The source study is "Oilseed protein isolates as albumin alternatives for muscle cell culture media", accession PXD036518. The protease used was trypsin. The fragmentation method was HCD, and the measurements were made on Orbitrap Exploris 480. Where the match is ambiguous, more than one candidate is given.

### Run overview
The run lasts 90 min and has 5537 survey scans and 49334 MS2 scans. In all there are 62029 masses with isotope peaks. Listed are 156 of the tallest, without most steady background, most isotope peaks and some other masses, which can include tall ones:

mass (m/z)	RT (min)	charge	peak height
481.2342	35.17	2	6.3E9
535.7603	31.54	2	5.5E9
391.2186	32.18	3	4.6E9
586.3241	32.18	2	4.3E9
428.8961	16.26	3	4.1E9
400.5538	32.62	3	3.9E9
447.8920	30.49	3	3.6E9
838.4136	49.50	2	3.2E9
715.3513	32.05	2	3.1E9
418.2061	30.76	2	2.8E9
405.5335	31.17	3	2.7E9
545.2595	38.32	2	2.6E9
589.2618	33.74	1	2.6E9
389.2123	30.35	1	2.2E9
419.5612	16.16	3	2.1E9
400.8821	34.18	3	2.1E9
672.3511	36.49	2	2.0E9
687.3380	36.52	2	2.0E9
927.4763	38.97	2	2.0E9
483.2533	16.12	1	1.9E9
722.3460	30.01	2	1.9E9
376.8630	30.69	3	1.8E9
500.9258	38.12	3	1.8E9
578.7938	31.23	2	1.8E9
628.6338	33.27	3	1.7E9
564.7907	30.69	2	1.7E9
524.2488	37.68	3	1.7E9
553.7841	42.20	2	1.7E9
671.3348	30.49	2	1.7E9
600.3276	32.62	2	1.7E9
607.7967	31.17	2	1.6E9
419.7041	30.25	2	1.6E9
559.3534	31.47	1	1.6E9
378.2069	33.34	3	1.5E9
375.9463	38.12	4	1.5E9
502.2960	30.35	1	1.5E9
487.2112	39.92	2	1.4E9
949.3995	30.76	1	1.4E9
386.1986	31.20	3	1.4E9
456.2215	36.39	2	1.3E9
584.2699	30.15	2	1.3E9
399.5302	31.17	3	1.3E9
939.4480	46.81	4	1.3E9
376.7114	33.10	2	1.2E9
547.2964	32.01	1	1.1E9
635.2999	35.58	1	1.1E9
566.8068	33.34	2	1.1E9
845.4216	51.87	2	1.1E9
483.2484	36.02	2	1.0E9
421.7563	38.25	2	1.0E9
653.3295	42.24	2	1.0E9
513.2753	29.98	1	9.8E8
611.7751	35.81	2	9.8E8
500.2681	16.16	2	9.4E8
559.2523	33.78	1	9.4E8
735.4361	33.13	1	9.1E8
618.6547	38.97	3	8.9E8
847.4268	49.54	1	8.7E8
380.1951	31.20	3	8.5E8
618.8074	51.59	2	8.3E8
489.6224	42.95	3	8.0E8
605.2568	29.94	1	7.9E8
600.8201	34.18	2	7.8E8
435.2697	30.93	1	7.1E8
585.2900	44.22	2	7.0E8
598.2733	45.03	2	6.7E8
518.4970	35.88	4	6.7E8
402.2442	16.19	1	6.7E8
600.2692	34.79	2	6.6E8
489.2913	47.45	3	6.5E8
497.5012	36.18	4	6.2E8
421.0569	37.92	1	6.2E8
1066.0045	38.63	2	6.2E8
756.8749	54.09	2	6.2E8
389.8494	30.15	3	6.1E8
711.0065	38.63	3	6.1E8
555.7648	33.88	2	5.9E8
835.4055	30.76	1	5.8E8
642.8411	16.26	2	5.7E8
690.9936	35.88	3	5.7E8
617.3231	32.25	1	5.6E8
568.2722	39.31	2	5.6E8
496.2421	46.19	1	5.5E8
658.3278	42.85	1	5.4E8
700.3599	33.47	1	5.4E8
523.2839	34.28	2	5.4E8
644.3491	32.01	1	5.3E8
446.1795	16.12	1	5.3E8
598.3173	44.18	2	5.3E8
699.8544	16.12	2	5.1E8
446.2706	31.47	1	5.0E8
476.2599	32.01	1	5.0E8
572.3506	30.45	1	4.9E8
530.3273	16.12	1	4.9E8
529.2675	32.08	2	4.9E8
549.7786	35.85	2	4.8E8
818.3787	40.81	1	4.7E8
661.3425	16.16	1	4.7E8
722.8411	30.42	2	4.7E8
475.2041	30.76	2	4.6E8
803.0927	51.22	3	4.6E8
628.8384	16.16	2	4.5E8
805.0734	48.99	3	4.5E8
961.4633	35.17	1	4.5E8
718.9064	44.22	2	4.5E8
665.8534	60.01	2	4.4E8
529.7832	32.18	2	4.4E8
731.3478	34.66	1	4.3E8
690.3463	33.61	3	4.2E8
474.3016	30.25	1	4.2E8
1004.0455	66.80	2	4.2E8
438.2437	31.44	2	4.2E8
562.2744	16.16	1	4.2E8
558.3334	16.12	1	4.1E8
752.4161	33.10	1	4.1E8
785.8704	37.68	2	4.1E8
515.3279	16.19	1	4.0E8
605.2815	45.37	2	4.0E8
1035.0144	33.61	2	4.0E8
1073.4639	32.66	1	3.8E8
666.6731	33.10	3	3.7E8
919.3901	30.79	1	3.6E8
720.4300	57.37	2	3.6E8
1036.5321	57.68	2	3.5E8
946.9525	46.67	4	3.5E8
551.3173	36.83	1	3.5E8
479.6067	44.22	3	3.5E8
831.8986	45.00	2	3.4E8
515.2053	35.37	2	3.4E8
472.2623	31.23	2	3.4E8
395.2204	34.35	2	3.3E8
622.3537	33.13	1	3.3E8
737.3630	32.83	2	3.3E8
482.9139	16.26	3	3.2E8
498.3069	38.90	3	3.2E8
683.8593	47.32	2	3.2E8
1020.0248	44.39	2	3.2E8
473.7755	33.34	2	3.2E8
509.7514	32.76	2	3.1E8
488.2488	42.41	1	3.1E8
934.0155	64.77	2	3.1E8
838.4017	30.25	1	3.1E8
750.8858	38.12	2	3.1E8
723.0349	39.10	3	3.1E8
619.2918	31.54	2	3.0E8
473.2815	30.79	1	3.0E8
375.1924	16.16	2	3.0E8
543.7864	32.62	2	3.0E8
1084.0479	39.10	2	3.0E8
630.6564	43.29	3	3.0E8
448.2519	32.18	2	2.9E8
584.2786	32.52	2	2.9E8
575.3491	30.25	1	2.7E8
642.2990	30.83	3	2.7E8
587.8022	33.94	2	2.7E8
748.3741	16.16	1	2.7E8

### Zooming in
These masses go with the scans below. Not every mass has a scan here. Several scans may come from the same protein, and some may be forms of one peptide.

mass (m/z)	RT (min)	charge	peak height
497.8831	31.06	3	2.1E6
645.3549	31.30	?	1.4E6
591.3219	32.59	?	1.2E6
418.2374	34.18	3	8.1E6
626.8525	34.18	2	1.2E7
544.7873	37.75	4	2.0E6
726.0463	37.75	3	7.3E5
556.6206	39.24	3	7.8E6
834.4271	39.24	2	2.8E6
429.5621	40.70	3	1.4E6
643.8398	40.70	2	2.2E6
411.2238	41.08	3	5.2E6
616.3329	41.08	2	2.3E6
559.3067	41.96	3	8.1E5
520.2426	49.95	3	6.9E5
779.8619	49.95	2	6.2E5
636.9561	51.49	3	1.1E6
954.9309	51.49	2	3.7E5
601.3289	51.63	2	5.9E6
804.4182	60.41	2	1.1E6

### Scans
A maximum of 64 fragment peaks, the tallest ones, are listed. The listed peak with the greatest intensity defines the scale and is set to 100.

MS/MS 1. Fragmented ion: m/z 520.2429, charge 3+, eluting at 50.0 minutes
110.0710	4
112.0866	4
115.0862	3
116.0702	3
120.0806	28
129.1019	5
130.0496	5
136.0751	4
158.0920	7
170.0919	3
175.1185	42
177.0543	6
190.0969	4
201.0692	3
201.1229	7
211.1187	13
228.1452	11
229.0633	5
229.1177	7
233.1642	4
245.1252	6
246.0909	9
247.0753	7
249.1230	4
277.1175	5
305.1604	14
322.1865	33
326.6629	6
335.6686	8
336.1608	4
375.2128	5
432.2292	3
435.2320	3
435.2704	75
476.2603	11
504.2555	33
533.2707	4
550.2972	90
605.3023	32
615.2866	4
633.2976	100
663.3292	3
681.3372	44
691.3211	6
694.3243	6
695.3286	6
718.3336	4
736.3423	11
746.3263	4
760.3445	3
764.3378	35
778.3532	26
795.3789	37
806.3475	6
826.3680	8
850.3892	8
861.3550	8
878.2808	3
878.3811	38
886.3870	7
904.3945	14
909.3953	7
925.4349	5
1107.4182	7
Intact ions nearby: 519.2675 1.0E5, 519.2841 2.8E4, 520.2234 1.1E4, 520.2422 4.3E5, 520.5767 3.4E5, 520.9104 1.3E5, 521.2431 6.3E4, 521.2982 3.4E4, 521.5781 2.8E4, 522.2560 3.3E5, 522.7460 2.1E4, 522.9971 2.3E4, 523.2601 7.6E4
Interpreted peaks: 112.0866 = R-NH3 immonium | 120.0806 = F immonium | 158.0920 = y1-NH3 | 175.1185 = y1 | 201.1229 = internal DL-CO | 211.1187 = b2-NH3 | 228.1452 = b2 | 229.1177 = internal DL | 246.0909 = internal MN | 247.0753 = internal MD | 249.1230 = internal FE-CO | 277.1175 = internal FE | 305.1604 = y2-NH3 | 322.1865 = y2 | 375.2128 = b3 | 435.2704 = y3 | 476.2603 = a4 | 504.2555 = b4 | 533.2707 = y4-NH3 | 550.2972 = y4 | 605.3023 = a5 | 615.2866 = b5-H2O | 633.2976 = b5 | 663.3292 = y5-H2O | 681.3372 = y5 | 736.3423 = a6 | 746.3263 = b6-H2O | 764.3378 = b6 | 778.3532 = y6-NH3 | 795.3789 = y6 | 850.3892 = a7 | 861.3550 = b7-NH3 | 878.3811 = b7 | 909.3953 = y7-NH3 | 1107.4182 = b9-NH3
ID: ARFEEMNMDLFR (confidence 0.99)
From: Heat shock 70 kDa protein (HID58_095012, A0ABQ7X7M5)

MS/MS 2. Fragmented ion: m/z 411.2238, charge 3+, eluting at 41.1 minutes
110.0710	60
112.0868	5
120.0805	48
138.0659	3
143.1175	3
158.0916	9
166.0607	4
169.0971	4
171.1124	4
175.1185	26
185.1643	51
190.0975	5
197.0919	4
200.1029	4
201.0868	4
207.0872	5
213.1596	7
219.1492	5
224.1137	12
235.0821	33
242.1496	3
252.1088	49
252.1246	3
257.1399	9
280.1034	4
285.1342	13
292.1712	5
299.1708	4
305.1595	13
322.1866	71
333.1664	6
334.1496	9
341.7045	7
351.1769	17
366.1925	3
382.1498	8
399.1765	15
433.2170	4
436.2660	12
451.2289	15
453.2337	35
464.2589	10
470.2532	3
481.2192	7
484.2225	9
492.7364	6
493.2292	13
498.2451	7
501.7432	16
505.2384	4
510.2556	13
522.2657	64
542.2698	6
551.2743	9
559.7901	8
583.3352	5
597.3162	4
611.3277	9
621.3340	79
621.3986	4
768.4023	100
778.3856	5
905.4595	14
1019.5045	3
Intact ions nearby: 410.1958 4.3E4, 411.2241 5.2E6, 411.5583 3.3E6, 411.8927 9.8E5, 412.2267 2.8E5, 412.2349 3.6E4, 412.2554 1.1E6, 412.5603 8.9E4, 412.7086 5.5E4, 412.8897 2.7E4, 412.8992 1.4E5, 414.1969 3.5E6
Interpreted peaks: 110.0710 = H immonium | 112.0868 = R-NH3 immonium | 120.0805 = F immonium | 143.1175 = internal VA-CO | 158.0916 = y1-NH3 | 171.1124 = internal VA | 175.1185 = y1 | 185.1643 = a2 | 201.0868 = internal AE | 213.1596 = b2 | 224.1137 = internal NH-CO | 252.1088 = internal NH | 257.1399 = internal HF-CO | 285.1342 = internal HF | 305.1595 = y2-NH3 | 322.1866 = y2 | 351.1769 = internal VNH | 399.1765 = internal NHF | 433.2170 = y3-H2O | 436.2660 = a4 | 451.2289 = y3 | 453.2337 = y7^2+ | 464.2589 = b4 | 498.2451 = internal VNHF | 501.7432 = y8-NH3^2+ | 505.2384 = y4-NH3 | 510.2556 = y8^2+ | 522.2657 = y4 | 551.2743 = y9-NH3^2+ | 559.7901 = y9^2+ | 583.3352 = a5 | 611.3277 = b5 | 621.3340 = y5 | 768.4023 = y6 | 905.4595 = y7 | 1019.5045 = y8
ID: LVNHFVAEFR (confidence 0.99)
From: Heat shock 70 kDa protein (HID58_095012, A0ABQ7X7M5)

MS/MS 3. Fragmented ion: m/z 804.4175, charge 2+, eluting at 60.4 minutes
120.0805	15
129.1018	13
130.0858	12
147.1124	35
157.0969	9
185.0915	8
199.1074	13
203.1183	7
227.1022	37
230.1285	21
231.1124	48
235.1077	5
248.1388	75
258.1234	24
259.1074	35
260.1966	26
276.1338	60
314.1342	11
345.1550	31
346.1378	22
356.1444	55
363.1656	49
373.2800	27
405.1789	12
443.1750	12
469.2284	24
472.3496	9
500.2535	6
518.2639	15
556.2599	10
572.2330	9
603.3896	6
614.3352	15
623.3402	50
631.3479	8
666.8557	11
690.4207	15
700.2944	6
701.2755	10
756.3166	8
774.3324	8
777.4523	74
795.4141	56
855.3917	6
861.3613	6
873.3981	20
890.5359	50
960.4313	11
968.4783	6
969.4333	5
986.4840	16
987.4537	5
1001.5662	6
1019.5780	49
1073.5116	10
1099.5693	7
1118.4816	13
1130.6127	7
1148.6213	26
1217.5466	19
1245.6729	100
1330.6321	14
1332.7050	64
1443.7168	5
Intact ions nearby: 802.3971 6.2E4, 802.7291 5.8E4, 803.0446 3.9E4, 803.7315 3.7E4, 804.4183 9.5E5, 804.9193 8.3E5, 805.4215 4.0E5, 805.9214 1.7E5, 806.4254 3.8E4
Interpreted peaks: 120.0805 = F immonium | 129.1018 = y1-H2O | 130.0858 = y1-NH3 | 147.1124 = y1 | 157.0969 = internal SP-CO | 185.0915 = internal SP | 199.1074 = internal PE-CO | 227.1022 = internal PE | 235.1077 = internal FS | 248.1388 = a2 | 258.1234 = b2-H2O | 259.1074 = b2-NH3 | 260.1966 = y2 | 276.1338 = b2 | 314.1342 = internal SPE | 345.1550 = b3-H2O | 346.1378 = b3-NH3 | 356.1444 = internal PEE | 363.1656 = b3 | 373.2800 = y3 | 405.1789 = internal SSMV | 443.1750 = internal SPEE | 469.2284 = internal PEEI | 472.3496 = y4 | 556.2599 = internal PEEIS | 572.2330 = b5-NH3 | 603.3896 = y5 | 614.3352 = y11-H2O^2+ | 623.3402 = y11^2+ | 666.8557 = y12^2+ | 690.4207 = y6 | 700.2944 = b6-H2O | 701.2755 = b6-NH3 | 777.4523 = y7 | 795.4141 = parent-H2O^2+ | 890.5359 = y8 | 1001.5662 = y9-H2O | 1019.5780 = y9 | 1118.4816 = b10-H2O | 1130.6127 = y10-H2O | 1148.6213 = y10 | 1217.5466 = b11-H2O | 1245.6729 = y11 | 1330.6321 = b12-H2O | 1332.7050 = y12 | 1443.7168 = b13-H2O
ID: QFSPEEISSMVLIK (confidence 0.99)
From: Heat shock 70 kDa protein (HID58_095012, A0ABQ7X7M5)

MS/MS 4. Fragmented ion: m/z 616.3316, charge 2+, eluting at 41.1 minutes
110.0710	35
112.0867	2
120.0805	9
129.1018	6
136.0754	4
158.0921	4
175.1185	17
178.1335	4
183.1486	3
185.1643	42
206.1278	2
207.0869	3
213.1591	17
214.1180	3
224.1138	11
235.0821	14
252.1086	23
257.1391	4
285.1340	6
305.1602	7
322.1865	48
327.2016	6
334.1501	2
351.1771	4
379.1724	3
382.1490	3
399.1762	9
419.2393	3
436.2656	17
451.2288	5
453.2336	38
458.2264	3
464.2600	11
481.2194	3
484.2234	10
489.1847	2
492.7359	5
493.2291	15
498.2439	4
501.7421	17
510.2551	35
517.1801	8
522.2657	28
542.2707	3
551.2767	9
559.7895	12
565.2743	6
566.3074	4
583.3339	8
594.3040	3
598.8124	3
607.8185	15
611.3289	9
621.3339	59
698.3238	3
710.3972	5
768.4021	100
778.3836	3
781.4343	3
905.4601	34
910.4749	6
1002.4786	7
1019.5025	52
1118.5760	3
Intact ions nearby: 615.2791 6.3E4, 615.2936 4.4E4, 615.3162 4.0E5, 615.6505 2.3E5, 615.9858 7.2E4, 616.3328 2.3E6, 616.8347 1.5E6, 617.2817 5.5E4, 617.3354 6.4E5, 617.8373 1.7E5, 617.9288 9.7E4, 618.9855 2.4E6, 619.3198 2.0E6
The same neutral mass as scan 2, in a different charge state and at about the same time. The peaks in common include scan 2's y4, y5, y6, y7, y7^2+, y8, y8^2+ and y9^2+.
Interpreted peaks: 110.0710 = H immonium | 112.0867 = R-NH3 immonium | 120.0805 = F immonium | 158.0921 = y1-NH3 | 175.1185 = y1 | 185.1643 = a2 | 213.1591 = b2 | 214.1180 = internal VN | 224.1138 = internal NH-CO | 252.1086 = internal NH | 257.1391 = internal HF-CO | 285.1340 = internal HF | 305.1602 = y2-NH3 | 322.1865 = y2 | 327.2016 = b3 | 351.1771 = internal VNH | 399.1762 = internal NHF | 436.2656 = a4 | 451.2288 = y3 | 453.2336 = y7^2+ | 464.2600 = b4 | 498.2439 = internal VNHF | 501.7421 = y8-NH3^2+ | 510.2551 = y8^2+ | 522.2657 = y4 | 551.2767 = y9-NH3^2+ | 559.7895 = y9^2+ | 583.3339 = a5 | 594.3040 = b5-NH3 | 607.8185 = parent-NH3^2+ | 611.3289 = b5 | 621.3339 = y5 | 710.3972 = b6 | 768.4021 = y6 | 781.4343 = b7 | 905.4601 = y7 | 910.4749 = b8 | 1002.4786 = y8-NH3 | 1019.5025 = y8 | 1118.5760 = y9
ID: LVNHFVAEFR (confidence 0.99)
From: Heat shock 70 kDa protein (HID58_095012, A0ABQ7X7M5)

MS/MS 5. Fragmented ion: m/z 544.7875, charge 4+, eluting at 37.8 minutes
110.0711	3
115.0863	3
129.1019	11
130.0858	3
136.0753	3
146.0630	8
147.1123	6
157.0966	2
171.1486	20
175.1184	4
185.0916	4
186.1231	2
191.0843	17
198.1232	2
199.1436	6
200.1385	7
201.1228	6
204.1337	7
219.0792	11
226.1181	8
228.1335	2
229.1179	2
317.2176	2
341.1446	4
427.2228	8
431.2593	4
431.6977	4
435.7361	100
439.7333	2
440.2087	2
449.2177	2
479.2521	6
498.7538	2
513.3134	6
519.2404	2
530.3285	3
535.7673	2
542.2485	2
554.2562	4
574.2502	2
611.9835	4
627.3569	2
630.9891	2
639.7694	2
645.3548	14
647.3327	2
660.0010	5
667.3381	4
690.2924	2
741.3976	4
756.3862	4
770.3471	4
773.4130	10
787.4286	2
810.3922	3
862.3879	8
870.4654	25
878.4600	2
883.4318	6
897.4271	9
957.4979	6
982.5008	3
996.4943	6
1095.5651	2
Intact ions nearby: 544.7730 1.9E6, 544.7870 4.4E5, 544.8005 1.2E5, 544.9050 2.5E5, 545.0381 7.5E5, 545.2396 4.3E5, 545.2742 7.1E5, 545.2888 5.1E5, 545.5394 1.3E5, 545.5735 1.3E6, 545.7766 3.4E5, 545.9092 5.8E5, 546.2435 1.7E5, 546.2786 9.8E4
Interpreted peaks: 129.1019 = y1-H2O | 130.0858 = y1-NH3 | 136.0753 = Y immonium | 147.1123 = y1 | 171.1486 = a2 | 199.1436 = b2 | 440.2087 = y7-H2O^2+ | 449.2177 = y7^2+ | 498.7538 = y8^2+ | 519.2404 = y4 | 611.9835 = y16^3+ | 630.9891 = y17^3+ | 647.3327 = y5 | 660.0010 = y18^3+ | 810.3922 = y6 | 897.4271 = y7 | 996.4943 = y8 | 1095.5651 = y9
ID: VVSGPGDKPMIVVSYKNEEK (confidence 0.99)
From: Heat shock 70 kDa protein (HID58_095012, A0ABQ7X7M5)

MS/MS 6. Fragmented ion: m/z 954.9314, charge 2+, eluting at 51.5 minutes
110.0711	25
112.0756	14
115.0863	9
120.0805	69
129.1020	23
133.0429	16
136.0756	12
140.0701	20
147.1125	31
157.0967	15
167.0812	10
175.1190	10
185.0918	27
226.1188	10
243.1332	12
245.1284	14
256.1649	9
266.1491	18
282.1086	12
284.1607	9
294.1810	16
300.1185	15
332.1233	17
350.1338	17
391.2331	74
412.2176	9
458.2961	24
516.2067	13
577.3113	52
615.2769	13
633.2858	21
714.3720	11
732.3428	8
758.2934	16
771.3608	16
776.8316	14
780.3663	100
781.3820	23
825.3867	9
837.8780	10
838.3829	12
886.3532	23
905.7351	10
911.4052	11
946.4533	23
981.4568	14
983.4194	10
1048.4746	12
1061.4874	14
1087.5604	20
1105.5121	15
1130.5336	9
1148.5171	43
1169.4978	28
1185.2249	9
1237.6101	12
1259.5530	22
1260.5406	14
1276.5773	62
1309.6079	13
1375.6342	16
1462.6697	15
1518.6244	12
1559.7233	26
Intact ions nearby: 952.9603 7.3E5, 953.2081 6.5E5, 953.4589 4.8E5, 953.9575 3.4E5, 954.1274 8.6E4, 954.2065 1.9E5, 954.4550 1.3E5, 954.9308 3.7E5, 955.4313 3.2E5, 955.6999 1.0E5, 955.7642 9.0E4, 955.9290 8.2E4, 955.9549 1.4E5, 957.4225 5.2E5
Interpreted peaks: 110.0711 = H immonium | 120.0805 = F immonium | 129.1020 = y1-H2O | 147.1125 = y1 | 157.0967 = internal PS-CO | 167.0812 = internal PS-H2O | 185.0918 = internal PS | 245.1284 = internal PF | 266.1491 = internal PSV-H2O | 282.1086 = internal SDP-H2O | 284.1607 = internal PSV | 294.1810 = y2 | 300.1185 = internal SDP | 332.1233 = b3-H2O | 350.1338 = b3 | 391.2331 = y3 | 412.2176 = internal PSVQ | 516.2067 = b5-H2O | 577.3113 = y4 | 615.2769 = b6-H2O | 633.2858 = b6 | 714.3720 = y5 | 771.3608 = y13-H2O^2+ | 780.3663 = y13^2+ | 837.8780 = y14^2+ | 838.3829 = y14^2+ isotope | 946.4533 = y7 | 1061.4874 = y8 | 1148.5171 = y9 | 1259.5530 = y10-NH3 | 1276.5773 = y10 | 1375.6342 = y11 | 1462.6697 = y12 | 1518.6244 = b13 | 1559.7233 = y13
ID: FSDPSVQSDMTHWPFK (confidence 0.99)
From: Heat shock 70 kDa protein (HID58_095012, A0ABQ7X7M5)

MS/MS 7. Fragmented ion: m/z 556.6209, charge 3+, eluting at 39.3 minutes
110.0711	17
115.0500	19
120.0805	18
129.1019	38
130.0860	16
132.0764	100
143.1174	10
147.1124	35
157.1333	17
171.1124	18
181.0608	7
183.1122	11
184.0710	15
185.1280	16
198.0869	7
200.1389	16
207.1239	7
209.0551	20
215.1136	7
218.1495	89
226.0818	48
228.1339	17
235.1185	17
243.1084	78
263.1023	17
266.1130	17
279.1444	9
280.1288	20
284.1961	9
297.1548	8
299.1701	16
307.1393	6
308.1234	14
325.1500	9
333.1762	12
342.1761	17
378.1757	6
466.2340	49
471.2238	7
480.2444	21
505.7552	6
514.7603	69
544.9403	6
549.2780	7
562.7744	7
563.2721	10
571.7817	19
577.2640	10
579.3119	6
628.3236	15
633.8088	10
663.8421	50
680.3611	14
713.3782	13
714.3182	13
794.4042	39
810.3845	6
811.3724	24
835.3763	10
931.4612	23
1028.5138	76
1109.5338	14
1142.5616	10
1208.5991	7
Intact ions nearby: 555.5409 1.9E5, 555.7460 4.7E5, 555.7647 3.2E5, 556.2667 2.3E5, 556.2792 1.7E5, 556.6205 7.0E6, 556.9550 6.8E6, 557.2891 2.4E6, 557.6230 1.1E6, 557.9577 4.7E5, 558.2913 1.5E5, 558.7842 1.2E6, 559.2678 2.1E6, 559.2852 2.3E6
Interpreted peaks: 110.0711 = H immonium | 120.0805 = F immonium | 129.1019 = y1-H2O | 130.0860 = y1-NH3 | 143.1174 = internal VA-CO | 147.1124 = y1 | 157.1333 = internal AL-CO | 171.1124 = internal VA | 185.1280 = internal AL | 200.1389 = y2-H2O | 207.1239 = internal PH-CO | 215.1136 = a2 | 218.1495 = y2 | 226.0818 = b2-NH3 | 228.1339 = internal QV | 235.1185 = internal PH | 243.1084 = b2 | 263.1023 = internal FD | 284.1961 = internal VAL | 299.1701 = internal QVA | 325.1500 = b3-NH3 | 333.1762 = y3 | 342.1761 = b3 | 466.2340 = y8^2+ | 480.2444 = y4 | 505.7552 = y9-H2O^2+ | 514.7603 = y9^2+ | 549.2780 = internal PHNTV | 562.7744 = y10-H2O^2+ | 563.2721 = y10-NH3^2+ | 571.7817 = y10^2+ | 579.3119 = y5 | 628.3236 = y11^2+ | 663.8421 = y12^2+ | 680.3611 = y6 | 713.3782 = y13^2+ | 794.4042 = y7 | 931.4612 = y8 | 1028.5138 = y9 | 1142.5616 = y10
ID: NQVALNPHNTVFDAK (confidence 0.99)
From: Heat shock 70 kDa protein (HID58_095012, A0ABQ7X7M5)

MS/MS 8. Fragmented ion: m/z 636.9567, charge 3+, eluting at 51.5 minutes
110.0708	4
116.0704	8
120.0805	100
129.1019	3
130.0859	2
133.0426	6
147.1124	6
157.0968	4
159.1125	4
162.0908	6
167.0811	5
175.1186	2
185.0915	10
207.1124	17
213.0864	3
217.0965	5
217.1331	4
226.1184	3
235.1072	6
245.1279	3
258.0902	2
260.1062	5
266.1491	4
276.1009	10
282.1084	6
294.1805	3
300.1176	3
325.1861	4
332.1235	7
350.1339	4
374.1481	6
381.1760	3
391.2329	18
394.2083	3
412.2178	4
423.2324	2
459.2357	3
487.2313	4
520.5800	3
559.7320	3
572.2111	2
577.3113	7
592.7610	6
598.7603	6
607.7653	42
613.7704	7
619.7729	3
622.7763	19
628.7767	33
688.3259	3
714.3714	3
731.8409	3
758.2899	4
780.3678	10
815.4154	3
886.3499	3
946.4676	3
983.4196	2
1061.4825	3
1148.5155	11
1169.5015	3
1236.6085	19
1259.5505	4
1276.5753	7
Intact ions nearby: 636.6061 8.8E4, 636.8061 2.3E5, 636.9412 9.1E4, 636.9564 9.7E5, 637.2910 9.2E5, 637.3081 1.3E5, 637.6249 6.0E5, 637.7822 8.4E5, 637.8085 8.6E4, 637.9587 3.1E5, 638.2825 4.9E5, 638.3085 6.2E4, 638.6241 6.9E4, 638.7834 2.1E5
The same neutral mass as scan 6, in a different charge state and at about the same time. Recurring here: that scan's y2, y3, y4, y5, y8, y9, y10 and y13^2+.
Interpreted peaks: 110.0708 = H immonium | 120.0805 = F immonium | 129.1019 = y1-H2O | 130.0859 = y1-NH3 | 147.1124 = y1 | 157.0968 = internal PS-CO | 167.0811 = internal PS-H2O | 185.0915 = internal PS | 207.1124 = a2 | 213.0864 = internal DP | 217.0965 = b2-H2O | 217.1331 = internal PF-CO | 235.1072 = b2 | 245.1279 = internal PF | 282.1084 = internal SDP-H2O | 294.1805 = y2 | 300.1176 = internal SDP | 332.1235 = b3-H2O | 350.1339 = b3 | 391.2329 = y3 | 412.2178 = internal PSVQ | 520.5800 = y13^3+ | 577.3113 = y4 | 688.3259 = y11^2+ | 714.3714 = y5 | 731.8409 = y12^2+ | 780.3678 = y13^2+ | 815.4154 = y6 | 1061.4825 = y8 | 1148.5155 = y9 | 1259.5505 = y10-NH3 | 1276.5753 = y10
ID: FSDPSVQSDMTHWPFK (confidence 0.99)
From: Heat shock 70 kDa protein (HID58_095012, A0ABQ7X7M5)

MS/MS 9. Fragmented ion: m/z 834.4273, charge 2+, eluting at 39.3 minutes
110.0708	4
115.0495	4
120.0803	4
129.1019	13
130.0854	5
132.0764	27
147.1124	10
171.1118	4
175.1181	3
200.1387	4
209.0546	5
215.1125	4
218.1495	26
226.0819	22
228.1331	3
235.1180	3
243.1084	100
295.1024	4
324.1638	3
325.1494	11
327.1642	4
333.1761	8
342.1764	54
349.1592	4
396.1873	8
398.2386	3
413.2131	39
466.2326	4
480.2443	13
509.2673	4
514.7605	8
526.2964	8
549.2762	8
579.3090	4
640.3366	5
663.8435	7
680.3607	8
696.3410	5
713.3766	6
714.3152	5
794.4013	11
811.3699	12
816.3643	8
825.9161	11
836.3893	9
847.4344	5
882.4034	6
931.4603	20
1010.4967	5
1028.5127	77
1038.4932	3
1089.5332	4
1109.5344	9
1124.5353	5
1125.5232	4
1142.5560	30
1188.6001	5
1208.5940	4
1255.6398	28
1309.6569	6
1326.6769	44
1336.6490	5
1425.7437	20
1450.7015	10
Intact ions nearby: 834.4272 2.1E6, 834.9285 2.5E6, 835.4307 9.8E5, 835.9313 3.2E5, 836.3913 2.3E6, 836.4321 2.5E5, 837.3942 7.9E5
Same neutral mass as scan 7, at another charge and at about the same time. Recurring here: scan 7's y7, y8, y8^2+, y9, y9^2+, y10, y12^2+ and y13^2+.
Interpreted peaks: 110.0708 = H immonium | 120.0803 = F immonium | 129.1019 = y1-H2O | 130.0854 = y1-NH3 | 147.1124 = y1 | 171.1118 = internal VA | 200.1387 = y2-H2O | 215.1125 = a2 | 218.1495 = y2 | 226.0819 = b2-NH3 | 228.1331 = internal QV | 235.1180 = internal PH | 243.1084 = b2 | 324.1638 = b3-H2O | 325.1494 = b3-NH3 | 333.1761 = y3 | 342.1764 = b3 | 349.1592 = internal NPH | 396.1873 = b4-NH3 | 398.2386 = internal VALN | 413.2131 = b4 | 466.2326 = y8^2+ | 480.2443 = y4 | 509.2673 = b5-NH3 | 514.7605 = y9^2+ | 526.2964 = b5 | 549.2762 = internal PHNTV | 579.3090 = y5 | 640.3366 = b6 | 663.8435 = y12^2+ | 680.3607 = y6 | 696.3410 = internal PHNTVF | 713.3766 = y13^2+ | 794.4013 = y7 | 825.9161 = parent-NH3^2+ | 931.4603 = y8 | 1010.4967 = y9-H2O | 1028.5127 = y9 | 1089.5332 = b10 | 1124.5353 = y10-H2O | 1125.5232 = y10-NH3 | 1142.5560 = y10 | 1188.6001 = b11 | 1255.6398 = y11 | 1309.6569 = y12-NH3 | 1326.6769 = y12 | 1425.7437 = y13 | 1450.7015 = b13
ID: NQVALNPHNTVFDAK (confidence 0.99)
From: Heat shock 70 kDa protein (HID58_095012, A0ABQ7X7M5)

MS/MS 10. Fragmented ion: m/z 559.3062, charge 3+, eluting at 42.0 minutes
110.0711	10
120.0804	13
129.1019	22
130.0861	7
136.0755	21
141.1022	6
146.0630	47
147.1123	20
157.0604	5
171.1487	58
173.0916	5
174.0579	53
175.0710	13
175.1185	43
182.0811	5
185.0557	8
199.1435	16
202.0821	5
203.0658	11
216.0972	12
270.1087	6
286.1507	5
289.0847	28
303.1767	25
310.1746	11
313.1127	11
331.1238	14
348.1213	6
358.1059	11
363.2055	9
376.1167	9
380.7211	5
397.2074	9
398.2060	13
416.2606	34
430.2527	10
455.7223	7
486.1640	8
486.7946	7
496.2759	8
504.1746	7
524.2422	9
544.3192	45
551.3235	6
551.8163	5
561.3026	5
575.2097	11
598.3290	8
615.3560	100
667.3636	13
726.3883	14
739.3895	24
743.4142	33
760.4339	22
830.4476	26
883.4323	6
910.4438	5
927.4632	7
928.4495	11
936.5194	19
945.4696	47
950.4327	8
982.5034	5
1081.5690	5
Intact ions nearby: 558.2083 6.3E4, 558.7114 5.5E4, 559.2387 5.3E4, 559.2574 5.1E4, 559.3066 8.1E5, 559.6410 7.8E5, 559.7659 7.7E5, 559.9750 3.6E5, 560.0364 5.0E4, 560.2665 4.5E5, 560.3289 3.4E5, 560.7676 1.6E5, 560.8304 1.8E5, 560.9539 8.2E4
Relative to scan 5, the neutral mass is about 500.22 Da lighter. Recurring here: that scan's b2 and y1. Shifted by that mass: that scan's y6 to 310.1746 (y2 here), y7 to 397.2074 (y3 here), y8 to 496.2759 (y4 here).
Interpreted peaks: 129.1019 = y1-H2O | 130.0861 = y1-NH3 | 136.0755 = Y immonium | 147.1123 = y1 | 171.1487 = a2 | 199.1435 = b2 | 310.1746 = y2 | 397.2074 = y3 | 496.2759 = y4 | 667.3636 = y12^2+ | 739.3895 = y14^2+ | 936.5194 = y8 | 1081.5690 = b11
ID: VVSGPGDKPMIVVSYK (confidence 0.98)
From: Heat shock 70 kDa protein (HID58_095012, A0ABQ7X7M5)

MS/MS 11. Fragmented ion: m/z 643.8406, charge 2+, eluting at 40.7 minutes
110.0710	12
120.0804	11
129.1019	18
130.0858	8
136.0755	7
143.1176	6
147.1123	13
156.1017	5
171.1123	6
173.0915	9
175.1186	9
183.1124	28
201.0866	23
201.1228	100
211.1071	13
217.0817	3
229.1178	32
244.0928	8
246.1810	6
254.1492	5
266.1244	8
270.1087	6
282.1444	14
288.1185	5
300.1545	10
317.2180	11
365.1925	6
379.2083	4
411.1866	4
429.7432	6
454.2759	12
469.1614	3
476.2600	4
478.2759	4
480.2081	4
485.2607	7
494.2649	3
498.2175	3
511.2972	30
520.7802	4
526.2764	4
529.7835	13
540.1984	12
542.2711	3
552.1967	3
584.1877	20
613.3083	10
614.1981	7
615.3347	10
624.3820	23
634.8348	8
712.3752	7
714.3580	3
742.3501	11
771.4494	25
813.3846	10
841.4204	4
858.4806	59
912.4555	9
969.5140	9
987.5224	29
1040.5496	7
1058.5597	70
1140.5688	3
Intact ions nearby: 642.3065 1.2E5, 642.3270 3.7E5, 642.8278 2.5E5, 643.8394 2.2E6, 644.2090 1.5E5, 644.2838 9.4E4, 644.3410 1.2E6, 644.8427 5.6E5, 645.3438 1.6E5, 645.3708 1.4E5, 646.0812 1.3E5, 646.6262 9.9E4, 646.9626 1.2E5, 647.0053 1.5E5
Interpreted peaks: 110.0710 = H immonium | 120.0804 = F immonium | 129.1019 = y1-H2O | 130.0858 = y1-NH3 | 143.1176 = internal VA-CO | 147.1123 = y1 | 171.1123 = internal VA | 173.0915 = internal AE-CO | 201.0866 = internal AE | 201.1228 = a2 | 211.1071 = b2-H2O | 217.0817 = internal ES | 229.1178 = b2 | 246.1810 = y2 | 266.1244 = internal GHA | 270.1087 = internal AES-H2O | 282.1444 = b3-H2O | 288.1185 = internal AES | 300.1545 = b3 | 317.2180 = y3 | 365.1925 = internal GHAV | 379.2083 = internal LGHA | 411.1866 = b4-H2O | 429.7432 = y8^2+ | 454.2759 = y4 | 485.2607 = y9-H2O^2+ | 494.2649 = y9^2+ | 498.2175 = b5-H2O | 511.2972 = y5 | 520.7802 = y10-H2O^2+ | 529.7835 = y10^2+ | 624.3820 = y6 | 634.8348 = parent-H2O^2+ | 771.4494 = y7 | 858.4806 = y8 | 969.5140 = y9-H2O | 987.5224 = y9 | 1040.5496 = y10-H2O | 1058.5597 = y10 | 1140.5688 = b11
ID: EVAESFLGHAVK (confidence 0.99)
From: Heat shock 70 kDa protein (HID58_095012, A0ABQ7X7M5)

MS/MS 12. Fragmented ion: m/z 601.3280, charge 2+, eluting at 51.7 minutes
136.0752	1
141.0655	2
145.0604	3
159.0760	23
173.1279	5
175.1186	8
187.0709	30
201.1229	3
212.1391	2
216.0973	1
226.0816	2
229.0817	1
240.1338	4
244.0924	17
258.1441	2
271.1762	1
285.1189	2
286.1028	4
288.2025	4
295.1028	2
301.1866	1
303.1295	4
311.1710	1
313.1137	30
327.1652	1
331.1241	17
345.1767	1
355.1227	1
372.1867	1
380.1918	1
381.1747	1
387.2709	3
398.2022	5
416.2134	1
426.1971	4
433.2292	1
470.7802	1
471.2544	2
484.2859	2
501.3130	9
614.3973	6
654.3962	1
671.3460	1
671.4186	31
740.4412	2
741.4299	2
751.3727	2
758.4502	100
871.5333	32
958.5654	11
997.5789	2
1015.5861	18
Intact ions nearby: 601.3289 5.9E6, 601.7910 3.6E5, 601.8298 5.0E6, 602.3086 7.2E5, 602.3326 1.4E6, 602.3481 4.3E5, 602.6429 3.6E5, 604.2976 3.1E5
Interpreted peaks: 145.0604 = internal GS | 159.0760 = a2 | 173.1279 = internal SI-CO | 175.1186 = y1 | 187.0709 = b2 | 201.1229 = internal SI | 216.0973 = a3 | 226.0816 = b3-H2O | 240.1338 = internal GSI-H2O | 244.0924 = b3 | 258.1441 = internal GSI | 271.1762 = y2-NH3 | 288.2025 = y2 | 303.1295 = a4 | 313.1137 = b4-H2O | 331.1241 = b4 | 345.1767 = internal GSIS | 372.1867 = internal SGLN | 387.2709 = y3 | 426.1971 = b5-H2O | 470.7802 = y9-H2O^2+ | 484.2859 = y4-NH3 | 501.3130 = y4 | 614.3973 = y5 | 654.3962 = y6-NH3 | 671.4186 = y6 | 740.4412 = y7-H2O | 741.4299 = y7-NH3 | 758.4502 = y7 | 871.5333 = y8 | 958.5654 = y9 | 997.5789 = y10-H2O | 1015.5861 = y10
ID: DAGSISGLNVLR (confidence 0.99)
From: Heat shock 70 kDa protein (HID58_095012, A0ABQ7X7M5)

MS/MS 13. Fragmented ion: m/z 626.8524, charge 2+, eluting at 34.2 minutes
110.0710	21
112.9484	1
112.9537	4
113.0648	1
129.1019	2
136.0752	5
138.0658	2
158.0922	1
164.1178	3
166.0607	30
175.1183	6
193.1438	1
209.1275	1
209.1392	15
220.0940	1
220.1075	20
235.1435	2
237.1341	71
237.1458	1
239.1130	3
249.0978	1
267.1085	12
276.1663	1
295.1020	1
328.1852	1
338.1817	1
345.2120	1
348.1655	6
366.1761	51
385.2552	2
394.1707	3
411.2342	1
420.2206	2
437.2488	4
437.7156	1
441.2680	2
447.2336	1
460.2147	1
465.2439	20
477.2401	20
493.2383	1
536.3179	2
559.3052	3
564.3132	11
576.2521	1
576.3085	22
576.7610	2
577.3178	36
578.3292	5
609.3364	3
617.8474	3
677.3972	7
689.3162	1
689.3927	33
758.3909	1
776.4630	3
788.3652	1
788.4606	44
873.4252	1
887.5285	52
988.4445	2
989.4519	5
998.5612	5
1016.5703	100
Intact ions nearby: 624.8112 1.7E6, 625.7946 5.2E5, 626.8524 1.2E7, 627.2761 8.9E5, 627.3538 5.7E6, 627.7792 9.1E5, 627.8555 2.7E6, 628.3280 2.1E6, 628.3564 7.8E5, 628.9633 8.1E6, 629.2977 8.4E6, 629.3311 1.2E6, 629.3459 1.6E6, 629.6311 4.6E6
Interpreted peaks: 110.0710 = H immonium | 158.0922 = y1-NH3 | 175.1183 = y1 | 209.1392 = a2 | 237.1341 = b2 | 239.1130 = internal HE-CO | 249.0978 = internal HE-H2O | 267.1085 = internal HE | 276.1663 = y2 | 328.1852 = internal EVV | 338.1817 = a3 | 348.1655 = b3-H2O | 366.1761 = b3 | 420.2206 = y4 | 437.2488 = a4 | 441.2680 = internal EVVL | 447.2336 = b4-H2O | 460.2147 = y5-NH3 | 465.2439 = b4 | 477.2401 = y5 | 536.3179 = a5 | 564.3132 = b5 | 576.3085 = y6 | 577.3178 = y11^2+ | 617.8474 = parent-H2O^2+ | 677.3972 = b6 | 689.3927 = y7 | 776.4630 = b7 | 788.4606 = y8 | 887.5285 = y9 | 998.5612 = y10-H2O | 1016.5703 = y10
ID: VHEVVLVGGSTR (confidence 0.99)
From: Heat shock 70 kDa protein (HID58_095012, A0ABQ7X7M5)

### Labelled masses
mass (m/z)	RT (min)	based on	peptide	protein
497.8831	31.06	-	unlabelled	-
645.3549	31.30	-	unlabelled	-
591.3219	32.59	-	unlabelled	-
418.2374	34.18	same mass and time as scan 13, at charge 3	VHEVVLVGGSTR	Heat shock 70 kDa protein (A0ABQ7X7M5)
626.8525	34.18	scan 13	VHEVVLVGGSTR	Heat shock 70 kDa protein (A0ABQ7X7M5)
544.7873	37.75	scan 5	VVSGPGDKPMIVVSYKNEEK	Heat shock 70 kDa protein (A0ABQ7X7M5)
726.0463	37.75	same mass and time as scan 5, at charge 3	VVSGPGDKPMIVVSYKNEEK	Heat shock 70 kDa protein (A0ABQ7X7M5)
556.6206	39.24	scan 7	NQVALNPHNTVFDAK	Heat shock 70 kDa protein (A0ABQ7X7M5)
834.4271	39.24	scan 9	NQVALNPHNTVFDAK	Heat shock 70 kDa protein (A0ABQ7X7M5)
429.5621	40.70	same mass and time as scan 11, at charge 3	EVAESFLGHAVK	Heat shock 70 kDa protein (A0ABQ7X7M5)
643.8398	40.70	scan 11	EVAESFLGHAVK	Heat shock 70 kDa protein (A0ABQ7X7M5)
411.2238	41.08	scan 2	LVNHFVAEFR	Heat shock 70 kDa protein (A0ABQ7X7M5)
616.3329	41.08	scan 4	LVNHFVAEFR	Heat shock 70 kDa protein (A0ABQ7X7M5)
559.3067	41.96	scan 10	VVSGPGDKPMIVVSYK	Heat shock 70 kDa protein (A0ABQ7X7M5)
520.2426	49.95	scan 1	ARFEEMNMDLFR	Heat shock 70 kDa protein (A0ABQ7X7M5)
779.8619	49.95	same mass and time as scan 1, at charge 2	ARFEEMNMDLFR	Heat shock 70 kDa protein (A0ABQ7X7M5)
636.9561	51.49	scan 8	FSDPSVQSDMTHWPFK	Heat shock 70 kDa protein (A0ABQ7X7M5)
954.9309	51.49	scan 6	FSDPSVQSDMTHWPFK	Heat shock 70 kDa protein (A0ABQ7X7M5)
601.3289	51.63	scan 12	DAGSISGLNVLR	Heat shock 70 kDa protein (A0ABQ7X7M5)
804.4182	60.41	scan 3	QFSPEEISSMVLIK	Heat shock 70 kDa protein (A0ABQ7X7M5)

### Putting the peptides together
- Scans 1, 2, 3, 4, 5, 6, 7, 8, 9, 10, 11, 12 and 13: 10 peptides of Heat shock 70 kDa protein (HID58_095012, A0ABQ7X7M5). These scans cover residues 59-73, 80-129, 132-143, 163-174, 242-251, 305-316 and 336-347 of its 650 residues.